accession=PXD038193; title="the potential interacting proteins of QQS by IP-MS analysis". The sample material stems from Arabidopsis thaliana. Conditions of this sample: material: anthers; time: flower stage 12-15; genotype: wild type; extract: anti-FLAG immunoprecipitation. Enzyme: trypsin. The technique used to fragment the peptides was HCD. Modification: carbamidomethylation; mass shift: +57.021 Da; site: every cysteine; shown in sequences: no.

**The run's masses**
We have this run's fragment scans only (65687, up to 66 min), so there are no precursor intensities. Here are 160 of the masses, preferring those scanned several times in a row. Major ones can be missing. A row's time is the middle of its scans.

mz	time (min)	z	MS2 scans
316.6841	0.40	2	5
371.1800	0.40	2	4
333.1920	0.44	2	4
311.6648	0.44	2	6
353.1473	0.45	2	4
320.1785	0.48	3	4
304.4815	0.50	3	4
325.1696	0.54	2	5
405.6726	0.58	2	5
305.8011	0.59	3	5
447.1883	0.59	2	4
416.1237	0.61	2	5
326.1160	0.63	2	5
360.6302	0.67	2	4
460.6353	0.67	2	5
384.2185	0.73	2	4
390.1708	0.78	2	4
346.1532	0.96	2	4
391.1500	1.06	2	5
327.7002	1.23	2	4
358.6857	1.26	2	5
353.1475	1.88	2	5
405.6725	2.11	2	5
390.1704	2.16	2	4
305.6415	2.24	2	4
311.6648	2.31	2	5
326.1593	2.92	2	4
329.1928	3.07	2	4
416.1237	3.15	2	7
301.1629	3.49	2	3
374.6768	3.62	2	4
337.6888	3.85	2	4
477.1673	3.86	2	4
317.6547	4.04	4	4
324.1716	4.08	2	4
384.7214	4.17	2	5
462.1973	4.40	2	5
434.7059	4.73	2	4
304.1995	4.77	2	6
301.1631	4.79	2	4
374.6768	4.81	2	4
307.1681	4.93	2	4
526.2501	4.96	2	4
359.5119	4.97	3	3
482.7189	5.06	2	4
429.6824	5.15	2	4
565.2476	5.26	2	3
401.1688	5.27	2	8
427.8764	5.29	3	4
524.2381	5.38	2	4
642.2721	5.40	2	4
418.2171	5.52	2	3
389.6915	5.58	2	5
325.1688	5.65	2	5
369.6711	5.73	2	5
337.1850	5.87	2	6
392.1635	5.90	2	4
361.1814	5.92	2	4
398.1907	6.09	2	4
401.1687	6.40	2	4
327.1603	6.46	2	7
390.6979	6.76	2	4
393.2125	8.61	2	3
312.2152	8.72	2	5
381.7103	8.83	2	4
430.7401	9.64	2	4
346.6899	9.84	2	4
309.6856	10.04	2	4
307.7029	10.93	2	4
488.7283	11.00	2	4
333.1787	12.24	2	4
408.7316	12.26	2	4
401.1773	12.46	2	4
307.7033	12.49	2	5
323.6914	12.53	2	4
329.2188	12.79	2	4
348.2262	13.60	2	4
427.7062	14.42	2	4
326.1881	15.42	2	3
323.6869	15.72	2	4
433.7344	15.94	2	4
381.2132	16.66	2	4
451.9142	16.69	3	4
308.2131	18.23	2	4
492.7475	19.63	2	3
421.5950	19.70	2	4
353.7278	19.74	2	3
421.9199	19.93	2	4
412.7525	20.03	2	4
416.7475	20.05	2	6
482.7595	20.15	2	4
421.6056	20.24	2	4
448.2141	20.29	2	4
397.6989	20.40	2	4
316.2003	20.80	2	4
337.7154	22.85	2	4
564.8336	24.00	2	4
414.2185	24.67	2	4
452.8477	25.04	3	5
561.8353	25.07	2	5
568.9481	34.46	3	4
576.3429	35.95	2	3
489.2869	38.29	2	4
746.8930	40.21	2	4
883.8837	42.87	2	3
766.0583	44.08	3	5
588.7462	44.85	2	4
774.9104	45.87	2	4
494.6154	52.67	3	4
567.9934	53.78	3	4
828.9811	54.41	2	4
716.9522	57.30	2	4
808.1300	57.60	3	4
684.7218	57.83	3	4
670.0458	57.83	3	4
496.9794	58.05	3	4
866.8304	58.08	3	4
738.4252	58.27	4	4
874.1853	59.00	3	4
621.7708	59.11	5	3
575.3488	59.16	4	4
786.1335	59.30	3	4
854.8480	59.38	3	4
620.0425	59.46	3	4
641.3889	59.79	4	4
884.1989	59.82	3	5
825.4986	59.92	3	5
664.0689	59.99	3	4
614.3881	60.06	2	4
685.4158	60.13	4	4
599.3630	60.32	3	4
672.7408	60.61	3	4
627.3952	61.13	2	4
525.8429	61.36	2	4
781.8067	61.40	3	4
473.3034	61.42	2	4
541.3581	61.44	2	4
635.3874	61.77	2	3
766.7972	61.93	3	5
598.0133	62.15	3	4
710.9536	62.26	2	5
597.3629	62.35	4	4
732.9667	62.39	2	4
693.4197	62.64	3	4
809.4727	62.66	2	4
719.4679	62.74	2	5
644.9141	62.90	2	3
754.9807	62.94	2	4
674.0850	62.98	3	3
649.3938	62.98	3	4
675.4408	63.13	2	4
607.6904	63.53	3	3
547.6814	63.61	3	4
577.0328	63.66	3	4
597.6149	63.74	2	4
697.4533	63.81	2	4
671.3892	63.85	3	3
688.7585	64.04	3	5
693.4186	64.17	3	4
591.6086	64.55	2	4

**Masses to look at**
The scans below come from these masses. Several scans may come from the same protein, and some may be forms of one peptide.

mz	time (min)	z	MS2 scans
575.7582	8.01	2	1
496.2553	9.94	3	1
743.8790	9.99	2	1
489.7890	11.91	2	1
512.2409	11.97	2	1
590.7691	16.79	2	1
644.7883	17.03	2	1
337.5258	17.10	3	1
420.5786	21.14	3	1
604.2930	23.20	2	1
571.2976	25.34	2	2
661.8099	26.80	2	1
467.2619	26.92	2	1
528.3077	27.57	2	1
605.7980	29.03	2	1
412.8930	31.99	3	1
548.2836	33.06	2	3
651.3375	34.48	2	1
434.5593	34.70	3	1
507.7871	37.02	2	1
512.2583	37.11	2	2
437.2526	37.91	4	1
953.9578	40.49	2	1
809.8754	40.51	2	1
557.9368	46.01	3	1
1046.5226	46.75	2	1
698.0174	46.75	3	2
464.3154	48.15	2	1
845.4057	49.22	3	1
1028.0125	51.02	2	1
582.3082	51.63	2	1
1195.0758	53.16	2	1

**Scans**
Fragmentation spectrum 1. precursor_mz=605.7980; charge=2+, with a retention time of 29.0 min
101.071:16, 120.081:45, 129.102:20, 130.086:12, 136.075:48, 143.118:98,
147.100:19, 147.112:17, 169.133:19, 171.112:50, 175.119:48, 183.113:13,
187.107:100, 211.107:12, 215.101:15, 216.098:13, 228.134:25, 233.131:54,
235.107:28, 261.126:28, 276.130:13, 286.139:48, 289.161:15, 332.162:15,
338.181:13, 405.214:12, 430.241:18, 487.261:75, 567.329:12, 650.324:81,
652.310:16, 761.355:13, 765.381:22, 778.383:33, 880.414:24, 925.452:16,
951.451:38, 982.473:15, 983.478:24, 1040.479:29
Peak annotations: 175.119 [y1]; 430.241 [y4]; 487.261 [y5]; 650.324 [y6]; 778.383 [y7]; 925.452 [y8]; 1040.479 [y9]; 171.112 [b2]; 286.139 [b3]; 761.355 [y7-NH3]; 143.118 [a2]; 101.071 [imm Q]; 120.081 [imm F]; 136.075 [imm Y]
Proposed peptide: GIDFQYGPTGR - 99%

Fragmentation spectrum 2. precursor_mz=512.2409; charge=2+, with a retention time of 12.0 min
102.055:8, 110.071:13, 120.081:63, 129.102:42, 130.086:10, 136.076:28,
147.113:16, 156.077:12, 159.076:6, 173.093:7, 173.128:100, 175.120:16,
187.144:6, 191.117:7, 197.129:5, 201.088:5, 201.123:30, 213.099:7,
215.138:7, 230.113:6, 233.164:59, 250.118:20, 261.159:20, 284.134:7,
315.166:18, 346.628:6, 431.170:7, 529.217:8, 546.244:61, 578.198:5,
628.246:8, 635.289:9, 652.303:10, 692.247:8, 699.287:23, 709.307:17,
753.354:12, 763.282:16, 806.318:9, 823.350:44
Peak annotations: 175.120 [y1]; 546.244 [y4]; 709.307 [y5]; 823.350 [y6]; 201.123 [b2]; 315.166 [b3]; 529.217 [y4-NH3]; 806.318 [y6-NH3]; 173.128 [a2]; 136.076 [imm Y]
Proposed peptide: SINYPNCR - 90%

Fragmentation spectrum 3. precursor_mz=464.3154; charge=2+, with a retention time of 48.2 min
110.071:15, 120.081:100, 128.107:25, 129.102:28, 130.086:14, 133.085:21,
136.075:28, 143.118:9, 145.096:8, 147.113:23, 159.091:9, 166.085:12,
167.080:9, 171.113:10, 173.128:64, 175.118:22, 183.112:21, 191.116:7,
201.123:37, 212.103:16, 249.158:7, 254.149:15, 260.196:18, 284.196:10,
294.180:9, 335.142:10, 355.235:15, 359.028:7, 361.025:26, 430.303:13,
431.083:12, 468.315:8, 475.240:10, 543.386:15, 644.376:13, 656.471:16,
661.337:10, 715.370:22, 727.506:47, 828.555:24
Peak annotations: 147.113 [y1]; 260.196 [y2]; 430.303 [y4]; 543.386 [y5]; 656.471 [y6]; 727.506 [y7]; 828.555 [y8]; 201.123 [b2]; 129.102 [y1-H2O]; 130.086 [y1-NH3]; 183.112 [b2-H2O]; 254.149 [b3-H2O]; 173.128 [a2]; 284.196 [internal LLG]; 355.235 [internal ALLG]
Proposed peptide: VTALLGILK - 99%

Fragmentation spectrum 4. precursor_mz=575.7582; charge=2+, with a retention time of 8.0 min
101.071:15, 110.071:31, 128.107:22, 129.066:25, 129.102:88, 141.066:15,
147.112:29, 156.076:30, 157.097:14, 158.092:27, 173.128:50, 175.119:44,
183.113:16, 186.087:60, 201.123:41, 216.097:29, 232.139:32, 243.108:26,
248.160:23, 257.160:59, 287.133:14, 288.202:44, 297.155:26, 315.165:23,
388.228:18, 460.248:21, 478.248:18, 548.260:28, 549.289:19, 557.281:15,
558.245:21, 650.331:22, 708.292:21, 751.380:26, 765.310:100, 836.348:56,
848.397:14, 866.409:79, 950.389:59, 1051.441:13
Peak annotations: 175.119 [y1]; 232.139 [y2]; 388.228 [y4]; 548.260 [y5]; 708.292 [y6]; 765.310 [y7]; 836.348 [y8]; 950.389 [y9]; 1051.441 [y10]; 201.123 [b2]; 315.165 [b3]; 158.092 [y1-NH3]; 183.113 [b2-H2O]; 297.155 [b3-H2O]; 173.128 [a2]; 101.071 [internal AG-CO]; 129.066 [internal AG]; 129.102 [internal GV-CO]; 157.097 [internal GV]; 186.087 [internal NA]; 216.097 [internal TN]; 243.108 [internal NAG]; 287.133 [internal TNA]
Proposed peptide: VTNAGCCGVGR - 99%

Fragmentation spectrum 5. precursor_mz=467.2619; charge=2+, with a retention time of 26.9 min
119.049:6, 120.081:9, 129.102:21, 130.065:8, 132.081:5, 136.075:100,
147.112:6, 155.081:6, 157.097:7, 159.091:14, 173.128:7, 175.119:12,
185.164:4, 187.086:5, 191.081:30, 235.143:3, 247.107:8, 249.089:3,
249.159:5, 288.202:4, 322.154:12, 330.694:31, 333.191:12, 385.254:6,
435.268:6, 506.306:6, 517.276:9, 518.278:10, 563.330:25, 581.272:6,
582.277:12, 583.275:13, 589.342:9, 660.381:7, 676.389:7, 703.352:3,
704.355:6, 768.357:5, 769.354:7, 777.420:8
Peak annotations: 175.119 [y1]; 288.202 [y2]; 385.254 [y3]; 589.342 [y5]; 777.420 [y7]; 157.097 [b2]; 129.102 [a2]; 120.081 [imm F]
Proposed peptide: GVTSGFPLR - 99%

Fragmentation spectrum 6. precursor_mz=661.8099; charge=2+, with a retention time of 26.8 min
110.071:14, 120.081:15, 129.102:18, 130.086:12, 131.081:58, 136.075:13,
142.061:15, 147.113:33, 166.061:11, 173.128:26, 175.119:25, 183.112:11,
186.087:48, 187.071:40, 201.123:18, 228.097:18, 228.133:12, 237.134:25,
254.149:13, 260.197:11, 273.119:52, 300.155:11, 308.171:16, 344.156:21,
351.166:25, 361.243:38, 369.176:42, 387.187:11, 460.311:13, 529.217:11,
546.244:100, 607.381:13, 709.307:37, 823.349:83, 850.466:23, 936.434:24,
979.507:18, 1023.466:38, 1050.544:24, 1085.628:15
Against scan 2, this peptide measures about 299.14 Da heavier. Shared peaks include that scan's y1, y4, y5 and y6.
Peak annotations: 175.119 [y1]; 546.244 [y4]; 709.307 [y5]; 823.349 [y6]; 936.434 [y7]; 1023.466 [y8]; 187.071 [b2]; 300.155 [b3]; 387.187 [b4]; 529.217 [y4-NH3]; 369.176 [b4-H2O]; 173.128 [internal LS-CO]; 183.112 [internal LS-H2O]; 201.123 [internal LS]; 228.133 [internal IN]; 136.075 [imm Y]
Proposed peptide: EGLSINYPNCR - 99%

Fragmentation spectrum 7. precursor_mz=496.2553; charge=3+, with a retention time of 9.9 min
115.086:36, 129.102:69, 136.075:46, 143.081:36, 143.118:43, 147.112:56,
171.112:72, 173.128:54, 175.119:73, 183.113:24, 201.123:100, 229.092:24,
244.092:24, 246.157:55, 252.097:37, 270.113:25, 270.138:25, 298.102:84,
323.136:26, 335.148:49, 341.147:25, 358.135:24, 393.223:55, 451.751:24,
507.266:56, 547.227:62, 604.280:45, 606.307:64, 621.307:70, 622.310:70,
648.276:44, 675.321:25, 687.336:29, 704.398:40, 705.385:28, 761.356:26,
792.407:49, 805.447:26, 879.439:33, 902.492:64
Peak annotations: 147.112 [y1]; 704.398 [y6]; 805.447 [y7]; 902.492 [y8]; 451.751 [y8++]; 687.336 [y13++]; 171.112 [b2]; 129.102 [y1-H2O]; 621.307 [y11-H2O++]; 143.118 [a2]; 229.092 [internal GGN]; 323.136 [internal ENP-H2O]; 341.147 [internal ENP]; 358.135 [internal NEN]
Proposed peptide: LGGNENPTSNDLKK - 90%

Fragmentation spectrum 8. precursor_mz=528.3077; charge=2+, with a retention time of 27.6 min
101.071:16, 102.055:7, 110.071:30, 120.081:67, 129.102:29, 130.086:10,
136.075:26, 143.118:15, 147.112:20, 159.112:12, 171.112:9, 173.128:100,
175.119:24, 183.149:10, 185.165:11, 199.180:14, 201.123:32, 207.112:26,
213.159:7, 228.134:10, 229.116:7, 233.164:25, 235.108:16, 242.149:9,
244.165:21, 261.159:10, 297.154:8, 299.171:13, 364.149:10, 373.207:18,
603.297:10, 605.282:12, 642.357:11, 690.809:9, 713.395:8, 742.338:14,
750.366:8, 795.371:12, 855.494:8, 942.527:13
Peak annotations: 147.112 [y1]; 244.165 [y2]; 855.494 [y8]; 942.527 [y9]; 201.123 [b2]; 129.102 [y1-H2O]; 130.086 [y1-NH3]; 173.128 [a2]; 299.171 [internal GLQ]; 101.071 [imm Q]; 102.055 [imm E]
Proposed peptide: ISGLQEALPK - 75% or another sequence or form - 25%

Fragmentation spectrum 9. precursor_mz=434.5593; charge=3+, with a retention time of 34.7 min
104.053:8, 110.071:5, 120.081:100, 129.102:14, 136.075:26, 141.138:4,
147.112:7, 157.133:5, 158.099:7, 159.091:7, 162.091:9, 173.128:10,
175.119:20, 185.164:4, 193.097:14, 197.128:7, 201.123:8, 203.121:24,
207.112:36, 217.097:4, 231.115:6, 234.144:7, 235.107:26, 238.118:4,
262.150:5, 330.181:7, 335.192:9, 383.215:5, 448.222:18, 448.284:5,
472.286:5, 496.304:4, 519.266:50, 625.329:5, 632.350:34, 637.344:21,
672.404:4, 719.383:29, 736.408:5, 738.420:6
Peak annotations: 147.112 [y1]; 234.144 [y2]; 335.192 [y3]; 235.107 [b2]; 129.102 [y1-H2O]; 217.097 [b2-H2O]; 207.112 [a2]; 136.075 [imm Y]
Proposed peptide: AYVEDYLITSK - 99%

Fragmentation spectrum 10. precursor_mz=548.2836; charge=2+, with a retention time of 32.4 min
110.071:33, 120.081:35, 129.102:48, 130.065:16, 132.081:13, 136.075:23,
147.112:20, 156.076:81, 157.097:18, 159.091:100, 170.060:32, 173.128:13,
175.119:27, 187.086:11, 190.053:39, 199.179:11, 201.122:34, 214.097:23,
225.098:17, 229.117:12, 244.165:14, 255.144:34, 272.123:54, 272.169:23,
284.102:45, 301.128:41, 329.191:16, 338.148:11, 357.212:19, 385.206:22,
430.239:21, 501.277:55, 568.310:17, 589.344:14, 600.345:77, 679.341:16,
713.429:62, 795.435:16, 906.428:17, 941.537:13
Peak annotations: 156.076 [y1]; 255.144 [y2]; 568.310 [y5]; 795.435 [y7]; 301.128 [b2]; 679.341 [y6-NH3]; 284.102 [b2-NH3]; 110.071 [imm H]; 159.091 [imm W]
Proposed peptide: WNVQAEIVH - 99%

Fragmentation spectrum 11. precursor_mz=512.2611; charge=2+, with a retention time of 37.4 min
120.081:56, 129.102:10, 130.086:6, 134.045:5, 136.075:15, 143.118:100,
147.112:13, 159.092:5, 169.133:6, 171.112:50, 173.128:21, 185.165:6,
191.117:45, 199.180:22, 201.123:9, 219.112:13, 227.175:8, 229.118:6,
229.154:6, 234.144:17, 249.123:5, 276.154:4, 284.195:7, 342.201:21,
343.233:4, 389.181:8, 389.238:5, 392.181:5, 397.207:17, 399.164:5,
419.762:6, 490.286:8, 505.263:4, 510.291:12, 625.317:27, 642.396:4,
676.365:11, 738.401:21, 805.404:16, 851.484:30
Peak annotations: 147.112 [y1]; 276.154 [y2]; 389.238 [y3]; 490.286 [y4]; 676.365 [y5]; 805.404 [y6]; 219.112 [b2]; 129.102 [y1-H2O]; 130.086 [y1-NH3]; 191.117 [a2]; 120.081 [imm F]; 159.092 [imm W]
Proposed peptide: AFEWTLEK - 99%

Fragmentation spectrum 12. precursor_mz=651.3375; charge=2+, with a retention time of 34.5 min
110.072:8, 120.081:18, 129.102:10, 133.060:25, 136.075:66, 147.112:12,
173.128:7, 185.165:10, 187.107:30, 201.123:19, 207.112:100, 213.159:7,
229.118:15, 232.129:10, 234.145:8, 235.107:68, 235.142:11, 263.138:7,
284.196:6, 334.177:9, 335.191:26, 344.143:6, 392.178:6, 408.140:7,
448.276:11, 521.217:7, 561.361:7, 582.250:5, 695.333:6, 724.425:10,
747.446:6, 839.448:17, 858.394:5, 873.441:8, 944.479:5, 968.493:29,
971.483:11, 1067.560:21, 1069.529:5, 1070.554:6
Same neutral mass as scan 9, in a different charge state and at about the same time. The peaks in common include that scan's b2, y1, y2 and y3.
Peak annotations: 147.112 [y1]; 234.145 [y2]; 335.191 [y3]; 448.276 [y4]; 561.361 [y5]; 724.425 [y6]; 839.448 [y7]; 968.493 [y8]; 1067.560 [y9]; 235.107 [b2]; 334.177 [b3]; 129.102 [y1-H2O]; 207.112 [a2]; 201.123 [internal VE-CO]; 229.118 [internal VE]; 235.142 [internal YV-CO]; 263.138 [internal YV]; 344.143 [internal VED]; 392.178 [internal YVE]; 408.140 [internal EDY]; 136.075 [imm Y]
Proposed peptide: AYVEDYLITSK - 99%

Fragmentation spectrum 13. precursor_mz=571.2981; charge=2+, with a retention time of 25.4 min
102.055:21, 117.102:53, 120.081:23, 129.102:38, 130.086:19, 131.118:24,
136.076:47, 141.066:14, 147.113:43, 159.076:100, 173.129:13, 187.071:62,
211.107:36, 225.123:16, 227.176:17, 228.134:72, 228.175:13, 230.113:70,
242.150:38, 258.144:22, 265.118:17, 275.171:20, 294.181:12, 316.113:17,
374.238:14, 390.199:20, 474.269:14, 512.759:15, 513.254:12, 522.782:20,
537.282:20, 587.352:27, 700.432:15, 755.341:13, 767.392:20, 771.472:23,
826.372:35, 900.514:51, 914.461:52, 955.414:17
Peak annotations: 147.113 [y1]; 275.171 [y2]; 374.238 [y3]; 767.392 [y6]; 914.461 [y7]; 228.134 [b2]; 129.102 [y1-H2O]; 130.086 [y1-NH3]; 258.144 [y2-NH3]; 512.759 [y8-H2O++]; 513.254 [y8-NH3++]; 211.107 [b2-NH3]; 102.055 [imm E]; 120.081 [imm F]; 136.076 [imm Y]
Proposed peptide: VQFTEYVQK - 99%

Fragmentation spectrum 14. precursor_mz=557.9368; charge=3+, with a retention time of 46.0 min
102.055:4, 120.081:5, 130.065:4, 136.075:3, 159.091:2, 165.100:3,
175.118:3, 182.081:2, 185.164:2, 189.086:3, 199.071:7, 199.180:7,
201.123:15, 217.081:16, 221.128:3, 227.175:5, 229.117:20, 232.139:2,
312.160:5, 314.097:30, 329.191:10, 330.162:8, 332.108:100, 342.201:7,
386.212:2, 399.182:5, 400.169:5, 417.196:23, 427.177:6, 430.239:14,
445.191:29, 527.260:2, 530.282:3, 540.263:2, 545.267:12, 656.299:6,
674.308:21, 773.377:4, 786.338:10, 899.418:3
Peak annotations: 175.118 [y1]; 232.139 [y2]; 329.191 [y3]; 165.100 [y3++]; 430.239 [y4]; 545.267 [y5]; 674.308 [y6]; 773.377 [y7]; 786.338 [b7]; 899.418 [b8]; 527.260 [y5-H2O]; 656.299 [y6-H2O]; 342.201 [internal LVE]; 445.191 [internal VEDT]; 102.055 [imm E]; 159.091 [imm W]
Proposed peptide: IGDQWADLVEDTPGR - 98%

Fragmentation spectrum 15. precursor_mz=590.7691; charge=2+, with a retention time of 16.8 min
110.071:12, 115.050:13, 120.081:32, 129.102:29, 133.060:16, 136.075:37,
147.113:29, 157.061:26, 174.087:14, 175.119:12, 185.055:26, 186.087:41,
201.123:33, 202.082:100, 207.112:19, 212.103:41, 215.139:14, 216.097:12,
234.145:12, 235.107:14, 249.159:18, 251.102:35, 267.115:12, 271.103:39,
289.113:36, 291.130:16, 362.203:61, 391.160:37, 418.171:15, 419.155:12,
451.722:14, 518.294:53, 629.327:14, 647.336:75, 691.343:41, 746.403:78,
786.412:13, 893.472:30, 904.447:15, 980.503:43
Peak annotations: 147.113 [y1]; 691.343 [y6]; 451.722 [y8++]; 129.102 [y1-H2O]; 251.102 [a2]; 136.075 [imm Y]
Proposed peptide: DYPNPSISCK - 90%
Likely also present: SNSFVEGVSQK (2+, m/z 591.29): 202.082 [b2]; 289.113 [b3]; 362.203 [y3]; 518.294 [y5]; 647.336 [y6]; 746.403 [y7]; 893.472 [y8]; 980.503 [y9]

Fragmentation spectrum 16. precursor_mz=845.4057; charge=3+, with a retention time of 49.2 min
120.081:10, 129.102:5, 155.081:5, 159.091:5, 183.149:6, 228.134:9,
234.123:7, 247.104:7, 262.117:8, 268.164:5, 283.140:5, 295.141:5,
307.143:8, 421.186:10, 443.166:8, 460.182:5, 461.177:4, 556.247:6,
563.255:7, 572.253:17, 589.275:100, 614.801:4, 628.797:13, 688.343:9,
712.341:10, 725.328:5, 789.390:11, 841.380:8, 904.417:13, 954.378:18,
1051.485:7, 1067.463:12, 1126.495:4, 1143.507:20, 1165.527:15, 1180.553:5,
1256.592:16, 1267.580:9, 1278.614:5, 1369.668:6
Peak annotations: 307.143 [y2]; 421.186 [y3]; 589.275 [y5]; 295.141 [y5++]; 688.343 [y6]; 789.390 [y7]; 904.417 [y8]; 1051.485 [y9]; 1165.527 [y10]; 1278.614 [y11]; 443.166 [b3]; 556.247 [b4]; 712.341 [b6]; 841.380 [b7]; 1143.507 [b10]; 572.253 [b10++]; 1256.592 [b11]; 628.797 [b11++]; 1369.668 [b12]; 129.102 [y1-H2O]; 563.255 [b10-H2O++]; 228.134 [internal NI]; 234.123 [internal NF-CO]; 262.117 [internal NF]; 268.164 [internal VPA]; 283.140 [internal PAN]; 120.081 [imm F]; 159.091 [imm W]
Proposed peptide: SW[Dioxidation]HLGVETSNIINFDTVPANCK - 85% or another sequence or form - 15%

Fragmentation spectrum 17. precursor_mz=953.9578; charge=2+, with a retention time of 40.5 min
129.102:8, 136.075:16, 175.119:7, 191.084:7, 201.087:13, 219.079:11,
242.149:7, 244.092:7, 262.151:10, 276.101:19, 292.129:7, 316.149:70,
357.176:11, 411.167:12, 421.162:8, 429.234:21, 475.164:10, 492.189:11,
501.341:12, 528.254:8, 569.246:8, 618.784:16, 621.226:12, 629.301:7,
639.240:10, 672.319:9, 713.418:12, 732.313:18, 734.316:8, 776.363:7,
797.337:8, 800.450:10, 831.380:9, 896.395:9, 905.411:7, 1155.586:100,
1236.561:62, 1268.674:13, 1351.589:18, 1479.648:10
Peak annotations: 501.341 [y5]; 713.418 [y7]; 800.450 [y8]; 1155.586 [y11]; 1268.674 [y12]; 219.079 [b2]; 276.101 [b3]; 639.240 [b6]; 129.102 [y1-H2O]; 492.189 [b5-H2O]; 621.226 [b6-H2O]; 734.316 [b7-H2O]; 191.084 [a2]; 201.087 [internal AE]; 242.149 [internal AAV]; 292.129 [internal GYA]; 357.176 [internal DAAV]; 136.075 [imm Y]
Proposed peptide: SMGYAELPEESPDAAVLK - 90%

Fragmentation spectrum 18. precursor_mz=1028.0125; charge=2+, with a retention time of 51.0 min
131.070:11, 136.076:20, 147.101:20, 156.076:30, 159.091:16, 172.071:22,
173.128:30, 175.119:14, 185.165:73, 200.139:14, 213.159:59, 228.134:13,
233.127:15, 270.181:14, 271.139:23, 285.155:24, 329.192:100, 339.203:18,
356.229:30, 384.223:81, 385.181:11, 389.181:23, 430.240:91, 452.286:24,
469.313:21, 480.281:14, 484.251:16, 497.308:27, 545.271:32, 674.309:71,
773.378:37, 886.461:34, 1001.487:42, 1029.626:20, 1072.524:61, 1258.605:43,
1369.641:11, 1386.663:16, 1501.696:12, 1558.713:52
Relative to scan 14, this peptide measures about 383.22 Da heavier. The peaks in common include scan 14's y1, y3, y4, y5, y6 and y7.
Peak annotations: 175.119 [y1]; 329.192 [y3]; 430.240 [y4]; 545.271 [y5]; 674.309 [y6]; 773.378 [y7]; 886.461 [y8]; 1001.487 [y9]; 1072.524 [y10]; 1258.605 [y11]; 1386.663 [y12]; 1501.696 [y13]; 1558.713 [y14]; 213.159 [b2]; 270.181 [b3]; 384.223 [b4]; 497.308 [b5]; 1369.641 [y12-NH3]; 480.281 [b5-NH3]; 185.165 [a2]; 356.229 [a4]; 469.313 [a5]; 172.071 [internal GN]; 200.139 [internal NI-CO]; 228.134 [internal NI]; 271.139 [internal VGN]; 285.155 [internal GNI]; 159.091 [imm W]
Proposed peptide: IVGNIGDQWADLVEDTPGR - 99%

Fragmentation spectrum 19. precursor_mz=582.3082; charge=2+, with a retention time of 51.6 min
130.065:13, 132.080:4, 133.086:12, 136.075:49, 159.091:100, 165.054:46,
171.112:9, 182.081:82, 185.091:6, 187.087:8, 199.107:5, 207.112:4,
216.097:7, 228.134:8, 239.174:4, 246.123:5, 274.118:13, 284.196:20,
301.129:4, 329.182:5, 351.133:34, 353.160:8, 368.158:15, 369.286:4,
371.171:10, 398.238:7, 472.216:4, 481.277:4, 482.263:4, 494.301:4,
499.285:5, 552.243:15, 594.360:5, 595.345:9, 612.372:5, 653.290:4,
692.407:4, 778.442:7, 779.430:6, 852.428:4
Peak annotations: 182.081 [y1]; 368.158 [y2]; 552.243 [y4]; 653.290 [y5]; 171.112 [b2]; 284.196 [b3]; 612.372 [b6]; 494.301 [b5-NH3]; 594.360 [b6-H2O]; 595.345 [b6-NH3]; 778.442 [b8-H2O]; 779.430 [b8-NH3]; 185.091 [internal PS]; 199.107 [internal TP]; 216.097 [internal NT]; 228.134 [internal LN]; 246.123 [internal SW-CO]; 274.118 [internal SW]; 329.182 [internal LNT]; 353.160 [internal PSW-H2O]; 371.171 [internal PSW]; 398.238 [internal GILN]; 472.216 [internal TPSW]; 136.075 [imm Y]; 159.091 [imm W]
Proposed peptide: IGILNTPSWY - 99%

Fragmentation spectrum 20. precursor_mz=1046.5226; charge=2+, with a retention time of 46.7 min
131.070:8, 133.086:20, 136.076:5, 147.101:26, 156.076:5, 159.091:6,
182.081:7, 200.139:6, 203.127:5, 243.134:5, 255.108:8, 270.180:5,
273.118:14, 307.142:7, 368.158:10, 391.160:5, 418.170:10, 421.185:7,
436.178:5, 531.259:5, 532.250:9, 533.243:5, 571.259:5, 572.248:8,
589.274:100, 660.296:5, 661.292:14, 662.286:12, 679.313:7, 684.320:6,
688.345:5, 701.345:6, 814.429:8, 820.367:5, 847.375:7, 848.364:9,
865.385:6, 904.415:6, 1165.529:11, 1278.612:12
Compared with scan 16, this peptide measures about 442.16 Da lighter. Shared peaks include scan 16's y2, y3, y5, y6, y8, y10 and y11. Moved by the same mass: scan 16's b6 to 270.180 (b3 here), b10 to 701.345 (b7 here), b11 to 814.429 (b8 here).
Peak annotations: 307.142 [y2]; 421.185 [y3]; 589.274 [y5]; 688.345 [y6]; 904.415 [y8]; 1165.529 [y10]; 1278.612 [y11]; 270.180 [b3]; 701.345 [b7]; 814.429 [b8]; 572.248 [y5-NH3]; 684.320 [b7-NH3]
Proposed peptide: LGVETSNIINFDTVPANCK - 99%

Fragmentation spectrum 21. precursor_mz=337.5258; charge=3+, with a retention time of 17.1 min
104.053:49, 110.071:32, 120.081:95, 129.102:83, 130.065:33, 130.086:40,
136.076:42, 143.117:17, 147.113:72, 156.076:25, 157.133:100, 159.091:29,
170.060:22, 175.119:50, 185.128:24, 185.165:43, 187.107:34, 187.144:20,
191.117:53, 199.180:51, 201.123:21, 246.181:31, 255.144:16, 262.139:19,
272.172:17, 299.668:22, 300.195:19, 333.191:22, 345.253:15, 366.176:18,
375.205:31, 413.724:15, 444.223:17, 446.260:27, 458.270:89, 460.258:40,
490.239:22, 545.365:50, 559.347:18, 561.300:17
Peak annotations: 147.113 [y1]; 299.668 [y5++]; 413.724 [y7++]; 185.128 [b2]; 129.102 [y1-H2O]; 130.086 [y1-NH3]; 157.133 [a2]; 366.176 [internal LDH]; 110.071 [imm H]
Proposed peptide: ALLDHISNK - 90%

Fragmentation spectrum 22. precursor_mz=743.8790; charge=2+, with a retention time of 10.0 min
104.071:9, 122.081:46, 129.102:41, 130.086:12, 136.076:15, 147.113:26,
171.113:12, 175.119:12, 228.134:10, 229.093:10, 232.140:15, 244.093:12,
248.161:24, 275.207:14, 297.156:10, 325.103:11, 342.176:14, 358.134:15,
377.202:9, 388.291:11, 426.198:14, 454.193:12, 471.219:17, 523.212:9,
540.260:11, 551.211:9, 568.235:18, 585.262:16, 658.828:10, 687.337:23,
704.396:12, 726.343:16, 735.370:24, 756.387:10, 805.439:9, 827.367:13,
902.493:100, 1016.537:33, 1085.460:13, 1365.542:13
The same neutral mass as scan 7, in a different charge state and at about the same time. Recurring here: that scan's b2, y1, y6, y7, y8 and y13++.
Peak annotations: 147.113 [y1]; 275.207 [y2]; 388.291 [y3]; 704.396 [y6]; 805.439 [y7]; 902.493 [y8]; 1016.537 [y9]; 658.828 [y12++]; 687.337 [y13++]; 171.113 [b2]; 228.134 [b3]; 342.176 [b4]; 471.219 [b5]; 585.262 [b6]; 129.102 [y1-H2O]; 130.086 [y1-NH3]; 454.193 [b5-NH3]; 568.235 [b6-NH3]; 735.370 [p-NH3++]; 229.093 [internal GGN]; 244.093 [internal NE]; 358.134 [internal NEN]
Proposed peptide: LGGNENPTSNDLKK - 99%

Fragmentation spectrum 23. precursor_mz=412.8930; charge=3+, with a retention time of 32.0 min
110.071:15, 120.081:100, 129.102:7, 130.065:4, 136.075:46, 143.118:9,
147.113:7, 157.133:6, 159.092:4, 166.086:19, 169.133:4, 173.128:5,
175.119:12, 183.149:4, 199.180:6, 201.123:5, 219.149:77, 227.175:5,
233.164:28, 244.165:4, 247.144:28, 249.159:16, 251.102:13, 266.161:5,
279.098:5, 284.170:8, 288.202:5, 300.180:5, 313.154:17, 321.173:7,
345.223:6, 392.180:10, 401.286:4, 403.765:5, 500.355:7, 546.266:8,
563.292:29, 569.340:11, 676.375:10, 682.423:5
Peak annotations: 147.113 [y1]; 284.170 [y2]; 569.340 [y5]; 682.423 [y6]; 392.180 [b3]; 129.102 [y1-H2O]; 266.161 [y2-H2O]; 249.159 [a2]; 110.071 [imm H]; 136.075 [imm Y]
Proposed peptide: YIDYIATLHK - 85% or another sequence or form - 15%

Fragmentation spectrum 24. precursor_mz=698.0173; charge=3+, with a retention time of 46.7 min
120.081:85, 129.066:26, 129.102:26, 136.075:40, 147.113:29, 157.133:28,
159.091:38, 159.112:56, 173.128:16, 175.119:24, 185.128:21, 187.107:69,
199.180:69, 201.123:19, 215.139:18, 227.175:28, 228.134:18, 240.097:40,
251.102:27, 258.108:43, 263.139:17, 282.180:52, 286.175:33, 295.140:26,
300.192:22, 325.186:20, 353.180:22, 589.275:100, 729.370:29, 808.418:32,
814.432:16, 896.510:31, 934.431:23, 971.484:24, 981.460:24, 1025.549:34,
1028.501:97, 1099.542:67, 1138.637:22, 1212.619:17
Compared with scan 16, the neutral mass is about 442.17 Da lighter. Recurring here: scan 16's y5 and y5++. Shifted by that mass: that scan's b11 to 814.432 (b8 here).
Peak annotations: 147.113 [y1]; 589.275 [y5]; 295.140 [y5++]; 814.432 [b8]; 129.102 [y1-H2O]; 981.460 [y18-NH3++]; 120.081 [imm F]
Proposed peptide: LGVETSNIINFDTVPANCK - 55% or another sequence or form - 45%

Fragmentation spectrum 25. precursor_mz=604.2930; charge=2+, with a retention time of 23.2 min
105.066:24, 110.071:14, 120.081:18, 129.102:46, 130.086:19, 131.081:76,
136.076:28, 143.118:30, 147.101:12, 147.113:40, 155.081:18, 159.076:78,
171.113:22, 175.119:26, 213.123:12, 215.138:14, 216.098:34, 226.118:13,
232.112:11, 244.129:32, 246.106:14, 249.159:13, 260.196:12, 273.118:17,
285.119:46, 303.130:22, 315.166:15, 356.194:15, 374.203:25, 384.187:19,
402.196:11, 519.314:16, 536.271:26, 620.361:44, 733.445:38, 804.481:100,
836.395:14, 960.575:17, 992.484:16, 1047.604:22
Peak annotations: 147.113 [y1]; 536.271 [y4]; 836.395 [y6]; 992.484 [y8]; 216.098 [b2]; 273.118 [b3]; 129.102 [y1-H2O]; 130.086 [y1-NH3]; 136.076 [imm Y]
Proposed peptide: SQGVWNPYEK - 98%

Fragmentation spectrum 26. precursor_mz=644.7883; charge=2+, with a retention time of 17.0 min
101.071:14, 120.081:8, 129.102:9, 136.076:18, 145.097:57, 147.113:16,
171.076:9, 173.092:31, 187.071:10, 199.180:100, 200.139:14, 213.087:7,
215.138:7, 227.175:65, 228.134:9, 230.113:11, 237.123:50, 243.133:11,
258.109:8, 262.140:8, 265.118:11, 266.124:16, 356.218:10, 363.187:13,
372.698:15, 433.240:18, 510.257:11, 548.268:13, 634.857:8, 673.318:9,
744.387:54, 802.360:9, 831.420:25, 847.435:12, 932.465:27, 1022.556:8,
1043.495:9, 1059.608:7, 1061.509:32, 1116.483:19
Peak annotations: 147.113 [y1]; 262.140 [y2]; 363.187 [y3]; 510.257 [y4]; 673.318 [y5]; 802.360 [y6]; 1116.483 [y9]; 173.092 [b2]; 230.113 [b3]; 129.102 [y1-H2O]; 145.097 [a2]; 258.109 [internal AGE]; 101.071 [imm Q]; 120.081 [imm F]; 136.076 [imm Y]
Proposed peptide: TAGEQEYFTDK - 99%

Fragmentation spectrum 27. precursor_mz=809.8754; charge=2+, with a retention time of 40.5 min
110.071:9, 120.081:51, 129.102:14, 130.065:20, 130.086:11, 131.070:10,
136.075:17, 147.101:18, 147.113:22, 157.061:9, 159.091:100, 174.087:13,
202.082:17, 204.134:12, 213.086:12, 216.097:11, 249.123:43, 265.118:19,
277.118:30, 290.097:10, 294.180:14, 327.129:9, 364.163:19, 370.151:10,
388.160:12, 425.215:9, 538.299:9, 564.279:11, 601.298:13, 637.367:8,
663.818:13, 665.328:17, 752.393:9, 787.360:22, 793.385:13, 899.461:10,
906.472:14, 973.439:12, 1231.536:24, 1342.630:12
Peak annotations: 425.215 [y3]; 538.299 [y4]; 637.367 [y5]; 752.393 [y6]; 899.461 [y7]; 663.818 [y11++]; 265.118 [a2]; 327.129 [internal PDN]; 120.081 [imm F]; 136.075 [imm Y]
Proposed peptide: EYPDNTFDVIYSR - 98%
Likely also present: FESDSFLQTSLCGK (2+, m/z 809.87): 147.113 [y1]; 204.134 [y2]; 277.118 [b2]; 364.163 [y3]; 564.279 [y5]; 665.328 [y6]; 793.385 [y7]; 906.472 [y8]; 1342.630 [y12]

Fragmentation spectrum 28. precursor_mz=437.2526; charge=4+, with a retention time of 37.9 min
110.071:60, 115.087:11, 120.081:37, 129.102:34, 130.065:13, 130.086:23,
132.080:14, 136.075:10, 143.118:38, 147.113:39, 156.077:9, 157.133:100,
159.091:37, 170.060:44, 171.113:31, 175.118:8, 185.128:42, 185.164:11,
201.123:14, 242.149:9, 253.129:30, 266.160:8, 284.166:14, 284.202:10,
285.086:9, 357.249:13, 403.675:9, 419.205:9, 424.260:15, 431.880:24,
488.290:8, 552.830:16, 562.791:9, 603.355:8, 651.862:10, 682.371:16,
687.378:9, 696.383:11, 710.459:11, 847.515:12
Peak annotations: 147.113 [y1]; 710.459 [y6]; 847.515 [y7]; 424.260 [y7++]; 552.830 [y10++]; 603.355 [y11++]; 696.383 [y13++]; 185.128 [b2]; 129.102 [y1-H2O]; 130.086 [y1-NH3]; 266.160 [y2-H2O]; 651.862 [y12-H2O++]; 687.378 [y13-H2O++]; 157.133 [a2]; 143.118 [internal VA-CO]; 171.113 [internal VA]; 201.123 [internal SI]; 242.149 [internal VAA]; 110.071 [imm H]
Proposed peptide: AIVAADTSAVHSILLHK - 99%

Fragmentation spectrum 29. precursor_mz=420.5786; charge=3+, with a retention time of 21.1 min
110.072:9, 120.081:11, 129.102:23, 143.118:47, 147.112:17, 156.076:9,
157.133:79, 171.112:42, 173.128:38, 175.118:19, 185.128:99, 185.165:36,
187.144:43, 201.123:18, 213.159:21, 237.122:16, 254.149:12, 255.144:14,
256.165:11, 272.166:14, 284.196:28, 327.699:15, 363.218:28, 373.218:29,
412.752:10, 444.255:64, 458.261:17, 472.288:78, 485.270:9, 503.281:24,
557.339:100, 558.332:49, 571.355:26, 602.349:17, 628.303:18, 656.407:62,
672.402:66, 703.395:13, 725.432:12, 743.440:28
Peak annotations: 147.112 [y1]; 503.281 [y4]; 602.349 [y5]; 703.395 [y6]; 458.261 [b4]; 129.102 [y1-H2O]; 485.270 [y4-H2O]
Proposed peptide: KLSEVTVENLK - 99%

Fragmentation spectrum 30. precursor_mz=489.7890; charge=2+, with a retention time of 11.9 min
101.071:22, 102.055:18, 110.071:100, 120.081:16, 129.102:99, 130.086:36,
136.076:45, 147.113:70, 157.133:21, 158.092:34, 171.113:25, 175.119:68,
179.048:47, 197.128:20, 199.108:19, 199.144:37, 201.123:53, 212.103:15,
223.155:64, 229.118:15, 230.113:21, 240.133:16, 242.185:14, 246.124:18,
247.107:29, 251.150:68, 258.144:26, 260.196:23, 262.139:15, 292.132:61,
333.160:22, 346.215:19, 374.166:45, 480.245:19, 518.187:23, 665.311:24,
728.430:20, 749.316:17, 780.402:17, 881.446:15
Peak annotations: 374.166 [y4]; 728.430 [y7]; 251.150 [b2]; 223.155 [a2]; 110.071 [imm H]
Proposed peptide: HLILKPNGS - 20% or KETGFVGLK - 10% or another sequence or form - 70%

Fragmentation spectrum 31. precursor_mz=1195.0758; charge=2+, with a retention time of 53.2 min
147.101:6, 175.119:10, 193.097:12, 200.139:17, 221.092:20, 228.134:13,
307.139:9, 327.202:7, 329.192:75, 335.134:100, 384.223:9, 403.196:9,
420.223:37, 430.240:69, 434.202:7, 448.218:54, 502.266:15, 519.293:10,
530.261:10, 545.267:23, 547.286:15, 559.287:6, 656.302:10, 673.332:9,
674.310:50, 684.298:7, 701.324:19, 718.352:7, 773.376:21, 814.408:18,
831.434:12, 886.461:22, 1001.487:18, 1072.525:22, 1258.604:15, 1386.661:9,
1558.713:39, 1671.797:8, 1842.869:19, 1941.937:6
Relative to scan 18, this peptide measures about 334.13 Da heavier. The peaks in common include scan 18's y6, y7, y8, y9, y10, y11, y12 and y14. Moved by the same mass: that scan's b2 to 547.286 (b5 here), b4 to 718.352 (b7 here), b5 to 831.434 (b8 here).
Peak annotations: 175.119 [y1]; 329.192 [y3]; 430.240 [y4]; 545.267 [y5]; 674.310 [y6]; 773.376 [y7]; 886.461 [y8]; 1001.487 [y9]; 1072.525 [y10]; 1258.604 [y11]; 1386.661 [y12]; 1558.713 [y14]; 1671.797 [y15]; 1842.869 [y17]; 1941.937 [y18]; 221.092 [b2]; 335.134 [b3]; 448.218 [b4]; 547.286 [b5]; 718.352 [b7]; 831.434 [b8]; 656.302 [y6-H2O]; 530.261 [b5-NH3]; 701.324 [b7-NH3]; 814.408 [b8-NH3]; 193.097 [a2]; 307.139 [a3]; 420.223 [a4]; 519.293 [a5]; 200.139 [internal NI-CO]; 228.134 [internal NI]; 327.202 [internal NIV]; 384.223 [internal NIVG]
Proposed peptide: GYNIVGNIGDQWADLVEDTPGR - 99%

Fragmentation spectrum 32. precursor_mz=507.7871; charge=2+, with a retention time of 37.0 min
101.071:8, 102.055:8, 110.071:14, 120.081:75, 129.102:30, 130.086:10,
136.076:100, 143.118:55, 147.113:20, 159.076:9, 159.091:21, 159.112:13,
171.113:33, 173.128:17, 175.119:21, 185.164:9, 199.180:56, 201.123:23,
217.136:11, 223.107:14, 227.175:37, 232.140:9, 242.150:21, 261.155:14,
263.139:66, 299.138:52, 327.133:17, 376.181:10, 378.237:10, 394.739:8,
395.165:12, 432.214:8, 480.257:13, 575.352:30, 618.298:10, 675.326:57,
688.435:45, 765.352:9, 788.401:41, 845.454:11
Peak annotations: 175.119 [y1]; 232.140 [y2]; 432.214 [y4]; 618.298 [y5]; 675.326 [y6]; 788.401 [y7]; 227.175 [b2]; 199.180 [a2]; 102.055 [imm E]; 159.091 [imm W]
Proposed peptide: ILIGWAEGR - 90%

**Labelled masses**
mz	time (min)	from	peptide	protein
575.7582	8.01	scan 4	VTNAGCCGVGR	At4g18970 (or a close relative)
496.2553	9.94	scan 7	LGGNENPTSNDLKK	RPP2C
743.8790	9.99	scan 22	LGGNENPTSNDLKK	RPP2C
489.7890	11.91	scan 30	HLILKPNGS (only a guess)	VSP1 (or a close relative), if the peptide is right
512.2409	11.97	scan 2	SINYPNCR	VSP1
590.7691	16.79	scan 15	DYPNPSISCK	At3g01520
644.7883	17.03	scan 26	TAGEQEYFTDK	LHCA2
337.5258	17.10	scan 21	ALLDHISNK	PIR
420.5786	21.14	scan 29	KLSEVTVENLK	VSP1
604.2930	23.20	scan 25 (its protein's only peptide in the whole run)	SQGVWNPYEK	Protein kinase domain-containing protein (A0A178UAA2) (rests on one peptide)
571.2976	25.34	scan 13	VQFTEYVQK	PBD1 (or a close relative)
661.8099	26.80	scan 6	EGLSINYPNCR	VSP1
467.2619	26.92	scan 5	GVTSGFPLR	TRM112A
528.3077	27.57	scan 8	ISGLQEALPK (uncertain)	PIR, if the peptide is right
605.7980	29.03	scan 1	GIDFQYGPTGR	At4g18970
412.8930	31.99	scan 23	YIDYIATLHK	PBD1 (or a close relative)
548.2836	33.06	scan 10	WNVQAEIVH	LHCA2
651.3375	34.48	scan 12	AYVEDYLITSK	VSP1
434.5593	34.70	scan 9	AYVEDYLITSK	VSP1
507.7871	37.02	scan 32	ILIGWAEGR	LHCA2
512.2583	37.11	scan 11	AFEWTLEK	At3g01520
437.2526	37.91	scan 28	AIVAADTSAVHSILLHK	PBD1 (or a close relative)
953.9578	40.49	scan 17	SMGYAELPEESPDAAVLK	TRM112A
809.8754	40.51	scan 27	EYPDNTFDVIYSR	NMT3
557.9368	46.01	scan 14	IGDQWADLVEDTPGR	VSP1 (or a close relative)
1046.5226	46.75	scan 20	LGVETSNIINFDTVPANCK	VSP1
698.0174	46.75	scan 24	LGVETSNIINFDTVPANCK (uncertain)	VSP1, if the peptide is right
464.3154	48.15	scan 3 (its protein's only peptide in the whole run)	VTALLGILK	CALS9 (rests on one peptide)
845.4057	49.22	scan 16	SW[Dioxidation]HLGVETSNIINFDTVPANCK	VSP1
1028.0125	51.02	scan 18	IVGNIGDQWADLVEDTPGR	VSP1 (or a close relative)
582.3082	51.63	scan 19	IGILNTPSWY	LHCA2
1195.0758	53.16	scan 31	GYNIVGNIGDQWADLVEDTPGR	VSP1 (or a close relative)

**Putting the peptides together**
- Scans 1 and 4: 2 peptides of GDSL esterase/lipase At4g18970 (At4g18970, Q93YW8). These scans cover residues 57-67 and 291-301 of its 361 residues. 1 of the peptides could also come from a close relative.
- Scans 2, 6, 9, 12, 14, 16, 18, 20, 29 and 31: 9 peptides of Vegetative storage protein 1 (VSP1, O49195). These scans cover residues 48-91, 190-200 and 236-257 of its 270 residues. 3 of the peptides could also come from a close relative. Scans 24 and 30 may belong here too.
- Scans 5 and 17: 2 peptides of Multifunctional methyltransferase subunit TRM112 homolog A (TRM112A, Q8LFJ5). These scans cover residues 15-23 and 59-76 of its 124 residues.
- Scans 10, 19, 26 and 32: 4 peptides of Photosystem I chlorophyll a/b-binding protein 2, chloroplastic (LHCA2, Q9SYW8). These scans cover residues 89-97, 117-137 and 146-154 of its 257 residues.
- Scans 11 and 15: 2 peptides of Universal stress protein A-like protein (At3g01520, Q8LGG8). These scans cover residues 19-28 and 30-37 of its 175 residues.
- Scans 13, 23 and 28: 3 peptides of Proteasome subunit beta type-2-A (PBD1, O23714). These scans cover residues 13-29, 54-62 and 116-125 of its 204 residues. Each could also come from a close relative.